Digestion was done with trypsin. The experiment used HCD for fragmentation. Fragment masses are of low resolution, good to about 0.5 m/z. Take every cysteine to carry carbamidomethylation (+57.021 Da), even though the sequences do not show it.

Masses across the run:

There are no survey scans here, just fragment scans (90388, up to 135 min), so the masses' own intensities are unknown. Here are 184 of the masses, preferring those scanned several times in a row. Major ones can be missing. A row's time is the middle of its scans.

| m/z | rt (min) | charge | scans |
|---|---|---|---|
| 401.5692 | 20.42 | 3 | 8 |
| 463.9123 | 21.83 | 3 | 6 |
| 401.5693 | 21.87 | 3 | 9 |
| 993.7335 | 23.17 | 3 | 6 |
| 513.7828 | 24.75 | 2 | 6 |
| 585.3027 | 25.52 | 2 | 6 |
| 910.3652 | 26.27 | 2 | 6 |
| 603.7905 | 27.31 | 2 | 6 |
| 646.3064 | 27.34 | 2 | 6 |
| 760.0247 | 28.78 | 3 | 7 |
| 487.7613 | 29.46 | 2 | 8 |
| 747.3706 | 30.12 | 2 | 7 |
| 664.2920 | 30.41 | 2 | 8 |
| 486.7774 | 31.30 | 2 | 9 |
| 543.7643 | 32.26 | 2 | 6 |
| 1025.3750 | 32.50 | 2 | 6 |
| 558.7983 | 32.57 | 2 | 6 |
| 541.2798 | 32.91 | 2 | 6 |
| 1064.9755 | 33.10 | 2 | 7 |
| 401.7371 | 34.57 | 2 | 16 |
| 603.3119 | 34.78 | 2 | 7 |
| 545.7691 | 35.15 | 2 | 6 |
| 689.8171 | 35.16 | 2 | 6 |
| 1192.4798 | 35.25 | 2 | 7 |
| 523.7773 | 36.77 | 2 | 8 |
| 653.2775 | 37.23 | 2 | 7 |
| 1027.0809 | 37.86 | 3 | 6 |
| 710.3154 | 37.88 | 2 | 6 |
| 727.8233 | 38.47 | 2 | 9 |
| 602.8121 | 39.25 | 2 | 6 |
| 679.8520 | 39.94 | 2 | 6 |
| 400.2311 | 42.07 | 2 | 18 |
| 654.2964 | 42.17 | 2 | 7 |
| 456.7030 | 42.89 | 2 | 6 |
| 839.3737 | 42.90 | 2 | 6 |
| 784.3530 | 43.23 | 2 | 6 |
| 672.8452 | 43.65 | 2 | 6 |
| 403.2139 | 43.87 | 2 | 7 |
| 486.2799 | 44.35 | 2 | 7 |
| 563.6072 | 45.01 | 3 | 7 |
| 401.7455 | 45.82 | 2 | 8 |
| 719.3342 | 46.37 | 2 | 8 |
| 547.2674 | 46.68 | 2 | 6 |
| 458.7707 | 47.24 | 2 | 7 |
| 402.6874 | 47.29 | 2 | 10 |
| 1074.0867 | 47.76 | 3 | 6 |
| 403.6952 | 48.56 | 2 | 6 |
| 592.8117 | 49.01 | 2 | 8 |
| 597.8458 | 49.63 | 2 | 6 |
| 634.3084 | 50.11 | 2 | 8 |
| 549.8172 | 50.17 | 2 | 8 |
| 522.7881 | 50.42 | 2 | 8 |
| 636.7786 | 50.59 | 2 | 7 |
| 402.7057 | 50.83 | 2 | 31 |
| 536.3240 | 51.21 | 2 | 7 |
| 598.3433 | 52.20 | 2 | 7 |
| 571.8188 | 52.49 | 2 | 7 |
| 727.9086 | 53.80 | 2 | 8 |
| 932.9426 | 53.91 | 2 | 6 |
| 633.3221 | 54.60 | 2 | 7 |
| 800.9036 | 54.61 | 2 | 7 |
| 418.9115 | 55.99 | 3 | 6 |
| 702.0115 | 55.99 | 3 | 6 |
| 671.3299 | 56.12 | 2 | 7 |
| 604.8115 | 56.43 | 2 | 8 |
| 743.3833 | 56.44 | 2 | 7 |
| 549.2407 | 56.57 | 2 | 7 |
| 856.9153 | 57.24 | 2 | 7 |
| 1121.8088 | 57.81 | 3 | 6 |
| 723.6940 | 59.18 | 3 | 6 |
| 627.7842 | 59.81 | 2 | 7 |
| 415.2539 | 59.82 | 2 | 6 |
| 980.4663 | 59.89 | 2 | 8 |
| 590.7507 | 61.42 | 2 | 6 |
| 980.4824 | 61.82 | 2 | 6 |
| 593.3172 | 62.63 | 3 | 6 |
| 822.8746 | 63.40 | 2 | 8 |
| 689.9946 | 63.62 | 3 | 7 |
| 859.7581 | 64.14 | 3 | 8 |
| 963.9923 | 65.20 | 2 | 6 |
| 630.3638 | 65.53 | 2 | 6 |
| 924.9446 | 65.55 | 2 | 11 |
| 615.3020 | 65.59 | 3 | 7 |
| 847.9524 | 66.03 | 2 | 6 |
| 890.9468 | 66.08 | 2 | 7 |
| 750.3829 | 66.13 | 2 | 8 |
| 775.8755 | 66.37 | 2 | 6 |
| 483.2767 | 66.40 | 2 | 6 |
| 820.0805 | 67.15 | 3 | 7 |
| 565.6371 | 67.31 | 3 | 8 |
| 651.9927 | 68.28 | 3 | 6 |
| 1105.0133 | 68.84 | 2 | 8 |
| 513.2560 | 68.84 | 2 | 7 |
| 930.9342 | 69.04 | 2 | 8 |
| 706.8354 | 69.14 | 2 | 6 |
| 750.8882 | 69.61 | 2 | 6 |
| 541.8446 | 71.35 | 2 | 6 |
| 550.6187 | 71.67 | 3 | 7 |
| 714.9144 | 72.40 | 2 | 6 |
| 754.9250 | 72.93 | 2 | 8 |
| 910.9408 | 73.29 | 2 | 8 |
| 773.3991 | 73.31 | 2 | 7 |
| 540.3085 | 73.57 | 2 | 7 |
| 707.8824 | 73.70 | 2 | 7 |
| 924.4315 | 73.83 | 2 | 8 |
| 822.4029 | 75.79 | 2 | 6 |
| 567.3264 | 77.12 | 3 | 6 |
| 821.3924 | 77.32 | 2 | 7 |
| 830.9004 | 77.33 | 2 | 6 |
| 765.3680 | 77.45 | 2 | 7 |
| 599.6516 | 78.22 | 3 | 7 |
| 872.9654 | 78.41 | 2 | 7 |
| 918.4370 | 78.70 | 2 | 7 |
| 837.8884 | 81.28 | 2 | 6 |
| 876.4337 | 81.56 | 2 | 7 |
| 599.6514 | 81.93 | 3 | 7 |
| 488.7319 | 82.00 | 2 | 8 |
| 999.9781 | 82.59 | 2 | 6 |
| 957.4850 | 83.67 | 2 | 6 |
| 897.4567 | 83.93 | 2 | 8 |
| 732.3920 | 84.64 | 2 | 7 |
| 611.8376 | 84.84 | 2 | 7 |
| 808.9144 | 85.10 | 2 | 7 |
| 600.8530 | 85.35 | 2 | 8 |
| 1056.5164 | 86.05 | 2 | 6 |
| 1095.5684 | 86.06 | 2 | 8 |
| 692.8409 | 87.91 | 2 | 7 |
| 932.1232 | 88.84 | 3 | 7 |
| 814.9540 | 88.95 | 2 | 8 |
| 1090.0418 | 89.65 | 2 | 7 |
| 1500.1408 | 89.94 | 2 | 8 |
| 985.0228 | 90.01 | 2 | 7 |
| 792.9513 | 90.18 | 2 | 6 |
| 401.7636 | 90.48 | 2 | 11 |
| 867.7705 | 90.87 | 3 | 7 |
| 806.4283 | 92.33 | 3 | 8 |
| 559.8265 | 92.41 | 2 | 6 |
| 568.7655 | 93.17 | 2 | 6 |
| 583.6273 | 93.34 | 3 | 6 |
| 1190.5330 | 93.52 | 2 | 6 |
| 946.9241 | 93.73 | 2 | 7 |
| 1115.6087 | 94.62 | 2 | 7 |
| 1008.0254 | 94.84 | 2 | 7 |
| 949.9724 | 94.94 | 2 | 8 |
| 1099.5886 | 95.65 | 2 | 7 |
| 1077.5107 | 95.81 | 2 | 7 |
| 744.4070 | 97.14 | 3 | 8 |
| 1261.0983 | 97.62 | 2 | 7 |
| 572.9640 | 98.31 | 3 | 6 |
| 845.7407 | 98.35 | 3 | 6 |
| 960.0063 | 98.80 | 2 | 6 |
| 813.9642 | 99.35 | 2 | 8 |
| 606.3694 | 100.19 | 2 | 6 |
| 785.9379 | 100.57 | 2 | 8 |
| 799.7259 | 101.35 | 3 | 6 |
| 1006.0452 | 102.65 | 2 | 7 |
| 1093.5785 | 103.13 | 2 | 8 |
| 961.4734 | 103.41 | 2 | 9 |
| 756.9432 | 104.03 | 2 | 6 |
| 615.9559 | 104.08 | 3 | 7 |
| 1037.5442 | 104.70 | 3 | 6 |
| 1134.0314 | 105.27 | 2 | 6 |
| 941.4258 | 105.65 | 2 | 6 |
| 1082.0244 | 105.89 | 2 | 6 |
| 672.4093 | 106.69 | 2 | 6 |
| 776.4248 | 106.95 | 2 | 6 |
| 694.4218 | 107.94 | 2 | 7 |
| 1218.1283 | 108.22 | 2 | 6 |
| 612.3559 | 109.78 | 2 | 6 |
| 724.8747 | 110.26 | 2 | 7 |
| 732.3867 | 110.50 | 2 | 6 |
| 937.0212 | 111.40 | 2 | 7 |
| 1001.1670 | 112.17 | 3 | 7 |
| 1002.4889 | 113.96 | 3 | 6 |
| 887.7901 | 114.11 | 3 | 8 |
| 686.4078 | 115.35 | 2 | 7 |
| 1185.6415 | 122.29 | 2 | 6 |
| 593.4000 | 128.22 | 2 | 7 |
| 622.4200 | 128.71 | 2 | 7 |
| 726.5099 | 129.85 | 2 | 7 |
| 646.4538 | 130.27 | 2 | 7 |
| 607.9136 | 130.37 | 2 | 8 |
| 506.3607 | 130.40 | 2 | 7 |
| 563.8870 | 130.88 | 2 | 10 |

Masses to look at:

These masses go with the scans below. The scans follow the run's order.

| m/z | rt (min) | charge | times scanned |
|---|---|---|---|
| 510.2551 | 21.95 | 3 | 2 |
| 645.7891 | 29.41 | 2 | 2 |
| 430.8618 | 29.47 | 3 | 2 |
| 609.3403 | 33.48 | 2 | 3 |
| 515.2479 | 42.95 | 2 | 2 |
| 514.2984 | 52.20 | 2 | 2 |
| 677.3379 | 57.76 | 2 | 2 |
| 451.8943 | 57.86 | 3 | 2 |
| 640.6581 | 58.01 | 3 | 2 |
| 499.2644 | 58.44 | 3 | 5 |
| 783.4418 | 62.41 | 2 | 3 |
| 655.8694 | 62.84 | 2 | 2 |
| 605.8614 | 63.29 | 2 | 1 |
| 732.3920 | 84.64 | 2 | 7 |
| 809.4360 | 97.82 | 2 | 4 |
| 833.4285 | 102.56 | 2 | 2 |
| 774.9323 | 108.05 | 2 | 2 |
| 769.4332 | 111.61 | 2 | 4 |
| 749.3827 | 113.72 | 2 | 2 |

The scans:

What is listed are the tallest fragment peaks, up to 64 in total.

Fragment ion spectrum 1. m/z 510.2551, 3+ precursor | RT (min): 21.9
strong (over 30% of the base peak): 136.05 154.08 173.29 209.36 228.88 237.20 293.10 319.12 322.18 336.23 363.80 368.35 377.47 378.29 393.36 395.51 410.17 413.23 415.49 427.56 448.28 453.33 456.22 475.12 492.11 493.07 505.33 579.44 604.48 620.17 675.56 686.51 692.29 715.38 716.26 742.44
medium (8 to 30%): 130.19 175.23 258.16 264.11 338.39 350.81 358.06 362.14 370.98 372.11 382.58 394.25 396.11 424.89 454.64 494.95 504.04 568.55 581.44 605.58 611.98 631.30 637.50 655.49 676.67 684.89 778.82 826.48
Match: VPRPEYTTEHSGR, probability 99%
Fragment annotation: 136.05 is Y immonium | 175.23 is y1 | 319.12 is y3 | 372.11 is b6++ | 456.22 is y4 | 579.44 is b5 | 686.51 is y6 | 715.38 is y12++ | 742.44 is b6

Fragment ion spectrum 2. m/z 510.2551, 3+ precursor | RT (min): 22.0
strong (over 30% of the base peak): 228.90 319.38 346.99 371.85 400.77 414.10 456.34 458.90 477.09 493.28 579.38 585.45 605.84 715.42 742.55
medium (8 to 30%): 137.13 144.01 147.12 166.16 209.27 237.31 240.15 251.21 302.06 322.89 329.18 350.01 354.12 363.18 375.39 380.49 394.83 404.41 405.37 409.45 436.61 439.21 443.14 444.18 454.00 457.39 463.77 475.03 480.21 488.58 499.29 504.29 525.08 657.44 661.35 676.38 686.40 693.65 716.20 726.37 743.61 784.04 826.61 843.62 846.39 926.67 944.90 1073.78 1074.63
Same precursor as scan 1 and at about the same time. Recurring here: scan 1's b5, b6, b6++, y3, y4, y6 and y12++.
Match: VPRPEYTTEHSGR, probability 99%
Fragment annotation: 228.90 is y4++ | 319.38 is y3 | 371.85 is b6++ | 456.34 is y4 | 457.39 is y4 13C | 579.38 is b5 | 585.45 is y5 | 605.84 is b10++ | 686.40 is y6 | 715.42 is y12++ | 742.55 is b6 | 743.61 is b6 13C | 843.62 is b7 | 1073.78 is b9

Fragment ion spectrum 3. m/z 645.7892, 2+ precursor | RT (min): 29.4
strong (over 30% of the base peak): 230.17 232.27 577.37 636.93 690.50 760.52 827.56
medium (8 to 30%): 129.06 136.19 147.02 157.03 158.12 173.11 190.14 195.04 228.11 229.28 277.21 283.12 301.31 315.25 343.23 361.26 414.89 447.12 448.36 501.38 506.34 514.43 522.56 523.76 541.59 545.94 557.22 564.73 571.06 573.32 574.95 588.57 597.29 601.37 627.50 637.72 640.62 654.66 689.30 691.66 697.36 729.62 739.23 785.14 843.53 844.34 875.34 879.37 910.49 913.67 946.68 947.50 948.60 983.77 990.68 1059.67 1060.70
Match: DGQYHLESEGR, probability 99%
Fragment annotation: 136.19 is Y immonium | 173.11 is b2 | 232.27 is y2 | 301.31 is b3 | 361.26 is y3 | 448.36 is y4 | 577.37 is y5 | 588.57 is y10++ | 601.37 is b5 | 636.93 is parent-H2O++ | 690.50 is y6 | 691.66 is y6 13C | 827.56 is y7 | 843.53 is b7 | 844.34 is b7 13C | 990.68 is y8 | 1059.67 is b9 | 1060.70 is b9 13C

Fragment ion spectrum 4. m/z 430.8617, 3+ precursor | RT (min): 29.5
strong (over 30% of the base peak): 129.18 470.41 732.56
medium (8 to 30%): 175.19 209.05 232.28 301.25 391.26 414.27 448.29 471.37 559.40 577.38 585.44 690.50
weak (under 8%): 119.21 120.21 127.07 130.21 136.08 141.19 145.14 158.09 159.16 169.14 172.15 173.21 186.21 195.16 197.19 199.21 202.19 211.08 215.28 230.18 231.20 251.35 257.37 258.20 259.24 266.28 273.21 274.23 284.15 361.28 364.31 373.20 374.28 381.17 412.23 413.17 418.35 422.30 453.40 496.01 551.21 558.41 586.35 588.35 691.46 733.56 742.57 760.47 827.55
Same neutral mass as scan 3, in a different charge state and at about the same time. The peaks in common include that scan's b2, y2, y3, y4, y5, y6, y7 and y10++.
Match: DGQYHLESEGR, probability 99%
Fragment annotation: 145.14 is a2 | 173.21 is b2 | 175.19 is y1 | 232.28 is y2 | 273.21 is a3 | 301.25 is b3 or b5++ | 361.28 is y3 | 414.27 is y7++ | 422.30 is b7++ | 448.29 is y4 | 577.38 is y5 | 588.35 is y10++ | 690.50 is y6 | 691.46 is y6 13C | 827.55 is y7

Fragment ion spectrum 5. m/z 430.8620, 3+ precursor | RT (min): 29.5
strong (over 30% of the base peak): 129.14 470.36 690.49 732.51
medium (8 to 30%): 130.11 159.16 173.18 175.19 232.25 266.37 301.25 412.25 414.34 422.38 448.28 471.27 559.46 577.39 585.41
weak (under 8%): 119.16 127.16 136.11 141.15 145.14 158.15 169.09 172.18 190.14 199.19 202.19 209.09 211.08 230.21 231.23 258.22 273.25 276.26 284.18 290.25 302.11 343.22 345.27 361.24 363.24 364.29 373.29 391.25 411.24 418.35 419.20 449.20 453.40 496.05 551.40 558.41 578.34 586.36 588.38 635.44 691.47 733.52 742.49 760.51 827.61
Same neutral mass as scan 3, at another charge and at about the same time. The peaks in common include that scan's b2, y2, y3, y4, y5, y6, y7 and y10++.
Match: DGQYHLESEGR, probability 99%
Fragment annotation: 136.11 is Y immonium | 145.14 is a2 | 158.15 is y1-NH3 | 173.18 is b2 | 175.19 is y1 | 232.25 is y2 | 273.25 is a3 | 284.18 is b3-NH3 | 301.25 is b3 or b5++ | 361.24 is y3 | 414.34 is y7++ | 422.38 is b7++ | 448.28 is y4 | 449.20 is y4 13C | 577.39 is y5 | 578.34 is y5 13C | 588.38 is y10++ | 690.49 is y6 | 691.47 is y6 13C | 827.61 is y7

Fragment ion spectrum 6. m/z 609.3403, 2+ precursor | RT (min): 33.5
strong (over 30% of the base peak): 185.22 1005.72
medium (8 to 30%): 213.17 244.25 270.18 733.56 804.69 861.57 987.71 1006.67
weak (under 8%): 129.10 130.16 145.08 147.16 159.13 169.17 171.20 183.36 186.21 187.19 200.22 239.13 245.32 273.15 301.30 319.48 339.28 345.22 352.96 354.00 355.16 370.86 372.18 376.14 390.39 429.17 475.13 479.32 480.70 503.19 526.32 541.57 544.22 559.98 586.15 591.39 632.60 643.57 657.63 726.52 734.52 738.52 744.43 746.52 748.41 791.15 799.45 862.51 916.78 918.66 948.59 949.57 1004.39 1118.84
Match: VIGSGATSTVTPK, probability 99%
Fragment annotation: 129.10 is y1-H2O | 147.16 is y1 | 185.22 is a2 | 213.17 is b2 | 244.25 is y2 | 270.18 is b3 | 339.28 is b4-H2O | 345.22 is y3 | 733.56 is y7 | 734.52 is y7 13C | 746.52 is a9 | 804.69 is y8 | 861.57 is y9 | 862.51 is y9 13C | 948.59 is y10 | 949.57 is y10 13C | 987.71 is y11-H2O | 1005.72 is y11 | 1006.67 is y11 13C

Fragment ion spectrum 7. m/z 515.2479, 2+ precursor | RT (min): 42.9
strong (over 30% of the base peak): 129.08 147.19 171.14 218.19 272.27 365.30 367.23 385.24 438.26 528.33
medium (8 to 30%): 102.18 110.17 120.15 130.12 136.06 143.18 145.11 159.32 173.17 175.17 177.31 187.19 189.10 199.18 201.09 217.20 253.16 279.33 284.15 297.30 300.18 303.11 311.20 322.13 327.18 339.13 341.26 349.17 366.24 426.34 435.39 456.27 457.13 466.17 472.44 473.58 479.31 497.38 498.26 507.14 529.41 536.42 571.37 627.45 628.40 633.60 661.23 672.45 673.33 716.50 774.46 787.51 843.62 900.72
Match: EGDTVYFAK, probability 99%
Fragment annotation: 102.18 is a1 | 120.15 is F immonium | 129.08 is y1-H2O | 136.06 is Y immonium | 147.19 is y1 | 187.19 is b2 | 218.19 is y2 | 284.15 is b3-H2O | 365.30 is y3 | 385.24 is b4-H2O | 528.33 is y4 | 529.41 is y4 13C | 627.45 is y5 | 843.62 is y7

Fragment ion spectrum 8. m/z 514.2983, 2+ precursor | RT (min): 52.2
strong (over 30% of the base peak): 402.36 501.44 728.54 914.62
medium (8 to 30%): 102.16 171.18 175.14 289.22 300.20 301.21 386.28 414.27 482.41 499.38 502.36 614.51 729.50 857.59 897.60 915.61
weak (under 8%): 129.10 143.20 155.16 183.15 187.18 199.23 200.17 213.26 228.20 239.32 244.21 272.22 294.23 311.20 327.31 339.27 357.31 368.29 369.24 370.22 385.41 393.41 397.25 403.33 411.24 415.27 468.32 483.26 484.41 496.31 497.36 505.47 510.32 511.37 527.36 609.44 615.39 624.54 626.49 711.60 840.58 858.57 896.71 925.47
Match: IGENIVLNR, probability 99%
Fragment annotation: 143.20 is a2 | 171.18 is b2 | 175.14 is y1 | 289.22 is y2 | 300.20 is b3 | 386.28 is a4 | 397.25 is b4-NH3 | 402.36 is y3 | 403.33 is y3 13C | 414.27 is b4 | 415.27 is b4 13C | 484.41 is y4-NH3 | 499.38 is a5 | 501.44 is y4 | 502.36 is y4 13C | 505.47 is parent-H2O++ | 510.32 is b5-NH3 | 527.36 is b5 | 609.44 is b6-NH3 | 614.51 is y5 | 615.39 is y5 13C | 626.49 is b6 | 728.54 is y6 | 729.50 is y6 13C | 840.58 is y7-NH3 | 857.59 is y7 | 858.57 is y7 13C | 897.60 is y8-NH3 | 914.62 is y8 | 915.61 is y8 13C

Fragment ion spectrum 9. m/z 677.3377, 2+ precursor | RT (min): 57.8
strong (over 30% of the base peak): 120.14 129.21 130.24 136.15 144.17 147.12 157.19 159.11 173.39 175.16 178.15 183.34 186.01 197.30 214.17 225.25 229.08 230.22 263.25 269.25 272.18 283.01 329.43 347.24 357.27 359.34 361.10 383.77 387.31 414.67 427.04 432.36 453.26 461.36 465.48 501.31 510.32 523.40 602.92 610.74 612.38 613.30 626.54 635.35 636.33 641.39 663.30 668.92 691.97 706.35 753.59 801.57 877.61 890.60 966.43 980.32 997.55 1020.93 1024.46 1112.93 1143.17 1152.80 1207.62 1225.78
Match: KLDTEGYDWVK, probability 98%
Fragment annotation: 129.21 is y1-H2O | 136.15 is Y immonium | 147.12 is y1 | 159.11 is W immonium | 214.17 is a2 | 225.25 is b2-NH3 | 329.43 is a3 | 357.27 is b3 | 432.36 is y3 | 997.55 is y8 | 1207.62 is b10 | 1225.78 is y10

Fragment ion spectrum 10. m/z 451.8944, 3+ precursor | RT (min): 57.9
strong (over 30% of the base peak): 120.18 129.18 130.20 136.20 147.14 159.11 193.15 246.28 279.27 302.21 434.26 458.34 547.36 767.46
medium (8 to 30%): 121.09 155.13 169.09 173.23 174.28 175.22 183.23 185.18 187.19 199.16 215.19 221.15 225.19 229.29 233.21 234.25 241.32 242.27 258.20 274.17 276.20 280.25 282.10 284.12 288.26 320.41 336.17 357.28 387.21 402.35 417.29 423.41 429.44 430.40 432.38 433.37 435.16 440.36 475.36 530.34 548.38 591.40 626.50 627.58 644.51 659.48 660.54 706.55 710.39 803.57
Same neutral mass as scan 9, at another charge and at about the same time. The peaks in common include that scan's b3, y1 and y3.
Match: KLDTEGYDWVK, probability 99%
Fragment annotation: 129.18 is y1-H2O | 136.20 is Y immonium | 147.14 is y1 | 159.11 is W immonium | 225.19 is b2-NH3 | 242.27 is b2 | 246.28 is y2 | 357.28 is b3 | 432.38 is y3 | 458.34 is b4 | 530.34 is y4-NH3 | 547.36 is y4 | 548.38 is y4 13C | 710.39 is y5 | 767.46 is y6

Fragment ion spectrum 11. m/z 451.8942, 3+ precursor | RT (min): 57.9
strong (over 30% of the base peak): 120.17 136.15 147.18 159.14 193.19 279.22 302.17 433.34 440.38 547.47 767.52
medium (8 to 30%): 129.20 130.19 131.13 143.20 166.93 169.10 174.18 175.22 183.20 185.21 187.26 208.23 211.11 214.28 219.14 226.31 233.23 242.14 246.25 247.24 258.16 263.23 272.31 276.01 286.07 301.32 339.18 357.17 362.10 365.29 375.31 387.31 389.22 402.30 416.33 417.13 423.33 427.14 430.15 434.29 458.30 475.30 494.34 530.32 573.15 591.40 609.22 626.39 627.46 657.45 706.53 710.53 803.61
The same precursor as scan 10 and at about the same time. Recurring here: that scan's b2, b3, b4, y1, y2, y4, y5 and y6.
Match: KLDTEGYDWVK, probability 99%
Fragment annotation: 129.20 is y1-H2O | 136.15 is Y immonium | 147.18 is y1 | 159.14 is W immonium | 214.28 is a2 | 242.14 is b2 | 246.25 is y2 | 357.17 is b3 | 458.30 is b4 | 547.47 is y4 | 710.53 is y5 | 767.52 is y6

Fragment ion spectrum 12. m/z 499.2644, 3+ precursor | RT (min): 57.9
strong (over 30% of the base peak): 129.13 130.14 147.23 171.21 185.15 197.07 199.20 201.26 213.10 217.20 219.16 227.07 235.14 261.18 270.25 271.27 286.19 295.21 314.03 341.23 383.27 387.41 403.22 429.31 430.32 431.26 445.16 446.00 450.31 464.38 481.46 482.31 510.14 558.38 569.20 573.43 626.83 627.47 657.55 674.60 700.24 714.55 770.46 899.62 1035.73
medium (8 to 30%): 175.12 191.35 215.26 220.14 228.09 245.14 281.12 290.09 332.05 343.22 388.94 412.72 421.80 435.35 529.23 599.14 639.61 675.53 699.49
Match: FPDTSSFGVKPVSK, probability 99%
Fragment annotation: 147.23 is y1 | 217.20 is a2 | 245.14 is b2 | 332.05 is a3 | 430.32 is y4 | 558.38 is y5 | 569.20 is y11++ | 626.83 is y12++ | 639.61 is y6-H2O | 657.55 is y6 | 714.55 is y7 | 1035.73 is y10

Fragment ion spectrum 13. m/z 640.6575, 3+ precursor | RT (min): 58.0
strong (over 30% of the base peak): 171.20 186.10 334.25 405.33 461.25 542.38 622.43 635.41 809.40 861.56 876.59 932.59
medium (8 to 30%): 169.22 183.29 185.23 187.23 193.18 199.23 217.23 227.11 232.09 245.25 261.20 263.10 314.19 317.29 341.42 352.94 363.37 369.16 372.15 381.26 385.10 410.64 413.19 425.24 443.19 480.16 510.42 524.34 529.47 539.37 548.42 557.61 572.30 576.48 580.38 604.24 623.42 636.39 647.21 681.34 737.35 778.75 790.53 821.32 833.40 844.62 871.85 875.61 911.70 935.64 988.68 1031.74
Match: VAYLEGQQVAGYVHSNGK, probability 99%
Fragment annotation: 171.20 is b2 | 334.25 is b3 | 405.33 is y4 | 524.34 is y5-H2O | 542.38 is y5 | 548.42 is a5 | 576.48 is b5 | 580.38 is y11++ | 861.56 is y8 | 875.61 is y16++ | 932.59 is y9 | 988.68 is b9

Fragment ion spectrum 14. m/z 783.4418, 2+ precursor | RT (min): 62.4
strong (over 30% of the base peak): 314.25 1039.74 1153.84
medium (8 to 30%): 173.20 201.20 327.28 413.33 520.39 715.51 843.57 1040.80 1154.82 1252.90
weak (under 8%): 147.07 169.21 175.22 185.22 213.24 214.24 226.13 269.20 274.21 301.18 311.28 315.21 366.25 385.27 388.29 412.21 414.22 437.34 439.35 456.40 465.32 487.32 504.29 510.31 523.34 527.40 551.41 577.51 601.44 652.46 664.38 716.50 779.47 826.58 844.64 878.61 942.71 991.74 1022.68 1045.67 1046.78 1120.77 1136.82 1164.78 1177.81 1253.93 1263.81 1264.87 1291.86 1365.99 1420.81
Match: SIIVNPVQNNVNVR, probability 99%
Fragment annotation: 173.20 is a2 | 175.22 is y1 | 201.20 is b2 | 274.21 is y2 | 314.25 is b3 | 385.27 is a4 | 388.29 is y3 | 413.33 is b4 | 414.22 is b4 13C | 487.32 is y4 | 510.31 is b5-NH3 | 520.39 is y9++ | 527.40 is b5 | 577.51 is y10++ | 601.44 is y5 | 715.51 is y6 | 716.50 is y6 13C | 826.58 is y7-NH3 | 843.57 is y7 | 844.64 is y7 13C | 942.71 is y8 | 1022.68 is y9-NH3 | 1039.74 is y9 | 1040.80 is y9 13C | 1136.82 is y10-NH3 | 1153.84 is y10 | 1154.82 is y10 13C | 1252.90 is y11 | 1253.93 is y11 13C | 1365.99 is y12

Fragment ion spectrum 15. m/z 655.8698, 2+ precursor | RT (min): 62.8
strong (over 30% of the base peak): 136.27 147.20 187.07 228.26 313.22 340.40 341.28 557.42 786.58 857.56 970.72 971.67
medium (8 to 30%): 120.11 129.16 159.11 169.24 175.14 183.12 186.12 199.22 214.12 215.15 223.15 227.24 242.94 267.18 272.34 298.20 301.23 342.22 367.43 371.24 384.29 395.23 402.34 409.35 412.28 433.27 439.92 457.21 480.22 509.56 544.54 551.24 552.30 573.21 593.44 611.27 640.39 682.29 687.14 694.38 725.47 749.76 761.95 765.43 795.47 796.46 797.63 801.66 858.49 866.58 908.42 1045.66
Match: GGIILANDPEIAK, probability 99%
Fragment annotation: 129.16 is y1-H2O | 147.20 is y1 | 228.26 is b3 | 341.28 is b4 | 557.42 is y5 | 786.58 is y7 | 857.56 is y8 | 858.49 is y8 13C | 970.72 is y9 | 971.67 is y9 13C

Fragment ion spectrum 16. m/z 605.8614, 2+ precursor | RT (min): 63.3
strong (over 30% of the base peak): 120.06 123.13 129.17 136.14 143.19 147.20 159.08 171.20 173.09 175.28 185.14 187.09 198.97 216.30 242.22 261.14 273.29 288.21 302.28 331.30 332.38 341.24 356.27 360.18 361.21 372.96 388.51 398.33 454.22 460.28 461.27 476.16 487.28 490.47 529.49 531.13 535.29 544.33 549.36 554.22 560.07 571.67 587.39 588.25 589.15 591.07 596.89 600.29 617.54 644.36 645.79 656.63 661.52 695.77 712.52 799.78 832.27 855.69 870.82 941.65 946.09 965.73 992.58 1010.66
Match: AVVAASEVPVLR, probability 99%
Fragment annotation: 143.19 is a2 | 171.20 is b2 | 175.28 is y1 | 242.22 is a3 | 288.21 is y2 | 341.24 is b4 | 596.89 is parent-H2O++ | 712.52 is y6 | 799.78 is y7 | 870.82 is y8 | 941.65 is y9

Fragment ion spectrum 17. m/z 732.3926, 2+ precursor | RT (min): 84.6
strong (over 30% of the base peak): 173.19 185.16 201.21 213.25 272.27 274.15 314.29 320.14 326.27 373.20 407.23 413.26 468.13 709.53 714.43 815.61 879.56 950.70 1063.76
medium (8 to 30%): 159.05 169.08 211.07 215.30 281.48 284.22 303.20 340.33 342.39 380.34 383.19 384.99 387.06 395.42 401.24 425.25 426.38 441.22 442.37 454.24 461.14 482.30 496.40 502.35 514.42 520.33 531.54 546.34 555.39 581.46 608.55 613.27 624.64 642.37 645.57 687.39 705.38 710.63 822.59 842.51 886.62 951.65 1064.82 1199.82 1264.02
Match: SIAELAGITNM(ox)LSK, probability 99%
Fragment annotation: 173.19 is a2 | 201.21 is b2 | 272.27 is b3 | 383.19 is b4-H2O | 401.24 is b4 | 496.40 is b5-H2O | 514.42 is b5 | 608.55 is y5 | 642.37 is b7 | 709.53 is y6 | 710.63 is y6 13C | 822.59 is y7 | 879.56 is y8 | 950.70 is y9 | 951.65 is y9 13C | 1063.76 is y10 | 1064.82 is y10 13C

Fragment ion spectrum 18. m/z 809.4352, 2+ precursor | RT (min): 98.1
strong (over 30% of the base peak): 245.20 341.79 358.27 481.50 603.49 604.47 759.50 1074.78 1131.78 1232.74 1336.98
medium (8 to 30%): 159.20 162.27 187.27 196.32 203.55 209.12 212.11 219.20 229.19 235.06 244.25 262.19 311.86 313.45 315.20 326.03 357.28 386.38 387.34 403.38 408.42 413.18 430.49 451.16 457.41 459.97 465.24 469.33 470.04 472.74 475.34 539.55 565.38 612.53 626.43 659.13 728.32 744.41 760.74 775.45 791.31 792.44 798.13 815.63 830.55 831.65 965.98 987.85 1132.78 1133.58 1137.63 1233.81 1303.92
Match: GEQATGPFAGVPFLVK, probability 99%
Fragment annotation: 159.20 is a2 | 187.27 is b2 | 229.19 is y2-NH3 | 315.20 is b3 | 358.27 is a4 | 386.38 is b4 | 469.33 is b5-H2O | 603.49 is y5 | 604.47 is y5 13C | 759.50 is y7 | 830.55 is y8 | 1074.78 is y10 | 1131.78 is y11 | 1132.78 is y11 13C | 1232.74 is y12 | 1233.81 is y12 13C | 1303.92 is y13

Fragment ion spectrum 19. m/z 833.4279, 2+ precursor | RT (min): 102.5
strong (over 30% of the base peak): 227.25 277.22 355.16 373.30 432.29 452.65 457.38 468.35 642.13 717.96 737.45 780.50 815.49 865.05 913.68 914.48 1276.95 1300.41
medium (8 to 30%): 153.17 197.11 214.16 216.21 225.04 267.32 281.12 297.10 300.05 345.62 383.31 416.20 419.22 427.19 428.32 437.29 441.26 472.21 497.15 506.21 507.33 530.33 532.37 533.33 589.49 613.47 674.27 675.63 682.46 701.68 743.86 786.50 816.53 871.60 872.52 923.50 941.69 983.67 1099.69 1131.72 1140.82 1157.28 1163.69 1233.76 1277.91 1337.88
Match: FEILSYPDVDAALGR, probability 99%
Fragment annotation: 277.22 is b2 | 345.62 is y3 | 457.38 is y9++ | 701.68 is y7 | 913.68 is y9 | 1163.69 is y11 | 1276.95 is y12 | 1277.91 is y12 13C

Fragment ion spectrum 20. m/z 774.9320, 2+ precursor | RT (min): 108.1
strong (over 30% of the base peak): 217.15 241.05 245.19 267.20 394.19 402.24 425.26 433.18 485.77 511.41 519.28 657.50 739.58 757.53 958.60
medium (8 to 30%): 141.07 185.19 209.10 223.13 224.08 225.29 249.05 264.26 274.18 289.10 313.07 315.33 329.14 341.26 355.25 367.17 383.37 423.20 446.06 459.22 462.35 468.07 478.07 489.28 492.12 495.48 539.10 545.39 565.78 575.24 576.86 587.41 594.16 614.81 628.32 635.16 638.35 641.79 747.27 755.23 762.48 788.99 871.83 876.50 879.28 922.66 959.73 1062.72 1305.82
Match: MIAQFSTIIAAINR, probability 90%
Fragment annotation: 217.15 is a2 | 245.19 is b2 | 289.10 is y2 | 402.24 is y3 | 657.50 is y6 | 762.48 is b7-NH3 | 958.60 is y9 | 959.73 is y9 13C

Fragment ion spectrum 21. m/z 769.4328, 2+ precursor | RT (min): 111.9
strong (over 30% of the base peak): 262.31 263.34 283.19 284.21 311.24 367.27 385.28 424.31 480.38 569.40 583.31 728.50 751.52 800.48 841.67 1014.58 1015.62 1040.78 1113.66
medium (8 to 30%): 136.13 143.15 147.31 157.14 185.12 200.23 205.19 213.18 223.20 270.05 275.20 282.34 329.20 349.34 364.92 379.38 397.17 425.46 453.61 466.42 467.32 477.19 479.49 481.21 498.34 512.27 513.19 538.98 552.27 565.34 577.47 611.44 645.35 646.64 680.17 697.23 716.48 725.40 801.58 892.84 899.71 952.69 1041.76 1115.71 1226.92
Match: (fo)-LAATIAQLPDQIGAK, probability 85%
Fragment annotation: 147.31 is y1 | 185.12 is a2 | 200.23 is y2-H2O | 213.18 is b2 | 275.20 is y3 | 364.92 is y7++ | 367.27 is b4-H2O | 385.28 is b4 | 480.38 is b5-H2O | 481.21 is b5-H2O 13C | 498.34 is b5 | 569.40 is b6 | 577.47 is y11++ | 728.50 is y7 | 841.67 is y8 | 1040.78 is y10 | 1041.76 is y10 13C

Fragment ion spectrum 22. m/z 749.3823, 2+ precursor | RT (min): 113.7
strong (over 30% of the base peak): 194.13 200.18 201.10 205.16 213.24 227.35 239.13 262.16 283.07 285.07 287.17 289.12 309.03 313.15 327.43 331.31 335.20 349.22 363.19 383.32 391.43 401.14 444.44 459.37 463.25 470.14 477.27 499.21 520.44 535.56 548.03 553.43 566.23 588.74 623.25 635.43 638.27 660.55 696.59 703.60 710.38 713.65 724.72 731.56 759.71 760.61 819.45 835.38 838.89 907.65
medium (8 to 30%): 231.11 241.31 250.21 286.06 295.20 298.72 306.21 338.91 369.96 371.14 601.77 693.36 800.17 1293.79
Match: FGASDLFGLIGDSAK, probability 90%
Fragment annotation: 200.18 is y2-H2O | 205.16 is b2 | 363.19 is b4 | 477.27 is y5 | 703.60 is y7 | 760.61 is y8 | 907.65 is y9 | 1293.79 is y13

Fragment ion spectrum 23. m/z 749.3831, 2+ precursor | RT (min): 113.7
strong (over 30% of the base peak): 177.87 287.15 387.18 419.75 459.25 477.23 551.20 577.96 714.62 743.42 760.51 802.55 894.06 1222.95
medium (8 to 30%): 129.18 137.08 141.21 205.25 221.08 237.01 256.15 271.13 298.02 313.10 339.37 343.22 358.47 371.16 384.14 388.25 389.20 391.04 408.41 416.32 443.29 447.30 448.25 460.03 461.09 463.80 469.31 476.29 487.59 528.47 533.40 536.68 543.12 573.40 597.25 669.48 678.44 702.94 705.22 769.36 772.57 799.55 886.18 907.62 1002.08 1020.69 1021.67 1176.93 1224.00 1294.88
Same precursor as scan 22 and at about the same time. The peaks in common include that scan's b2, y5, y8 and y9.
Match: FGASDLFGLIGDSAK, probability 99%
Fragment annotation: 129.18 is y1-H2O | 205.25 is b2 | 477.23 is y5 | 573.40 is b6-H2O or y6-NH3 | 760.51 is y8 | 907.62 is y9 | 1020.69 is y10 | 1222.95 is y12 | 1224.00 is y12 13C

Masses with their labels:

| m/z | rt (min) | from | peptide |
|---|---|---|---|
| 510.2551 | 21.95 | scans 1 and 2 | VPRPEYTTEHSGR |
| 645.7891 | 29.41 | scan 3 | DGQYHLESEGR |
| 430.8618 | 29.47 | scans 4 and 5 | DGQYHLESEGR |
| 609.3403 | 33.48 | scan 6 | VIGSGATSTVTPK |
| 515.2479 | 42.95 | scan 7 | EGDTVYFAK |
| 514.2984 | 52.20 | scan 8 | IGENIVLNR |
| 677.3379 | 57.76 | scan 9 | KLDTEGYDWVK |
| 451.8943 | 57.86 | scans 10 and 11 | KLDTEGYDWVK |
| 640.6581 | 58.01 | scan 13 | VAYLEGQQVAGYVHSNGK |
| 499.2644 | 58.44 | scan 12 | FPDTSSFGVKPVSK |
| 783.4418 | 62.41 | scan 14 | SIIVNPVQNNVNVR |
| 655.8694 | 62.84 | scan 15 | GGIILANDPEIAK |
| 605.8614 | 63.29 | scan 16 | AVVAASEVPVLR |
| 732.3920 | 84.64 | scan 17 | SIAELAGITNM(ox)LSK |
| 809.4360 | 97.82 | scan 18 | GEQATGPFAGVPFLVK |
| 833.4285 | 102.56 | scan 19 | FEILSYPDVDAALGR |
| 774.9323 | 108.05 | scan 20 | MIAQFSTIIAAINR |
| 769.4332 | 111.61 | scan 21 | (fo)-LAATIAQLPDQIGAK |
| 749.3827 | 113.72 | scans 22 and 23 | FGASDLFGLIGDSAK |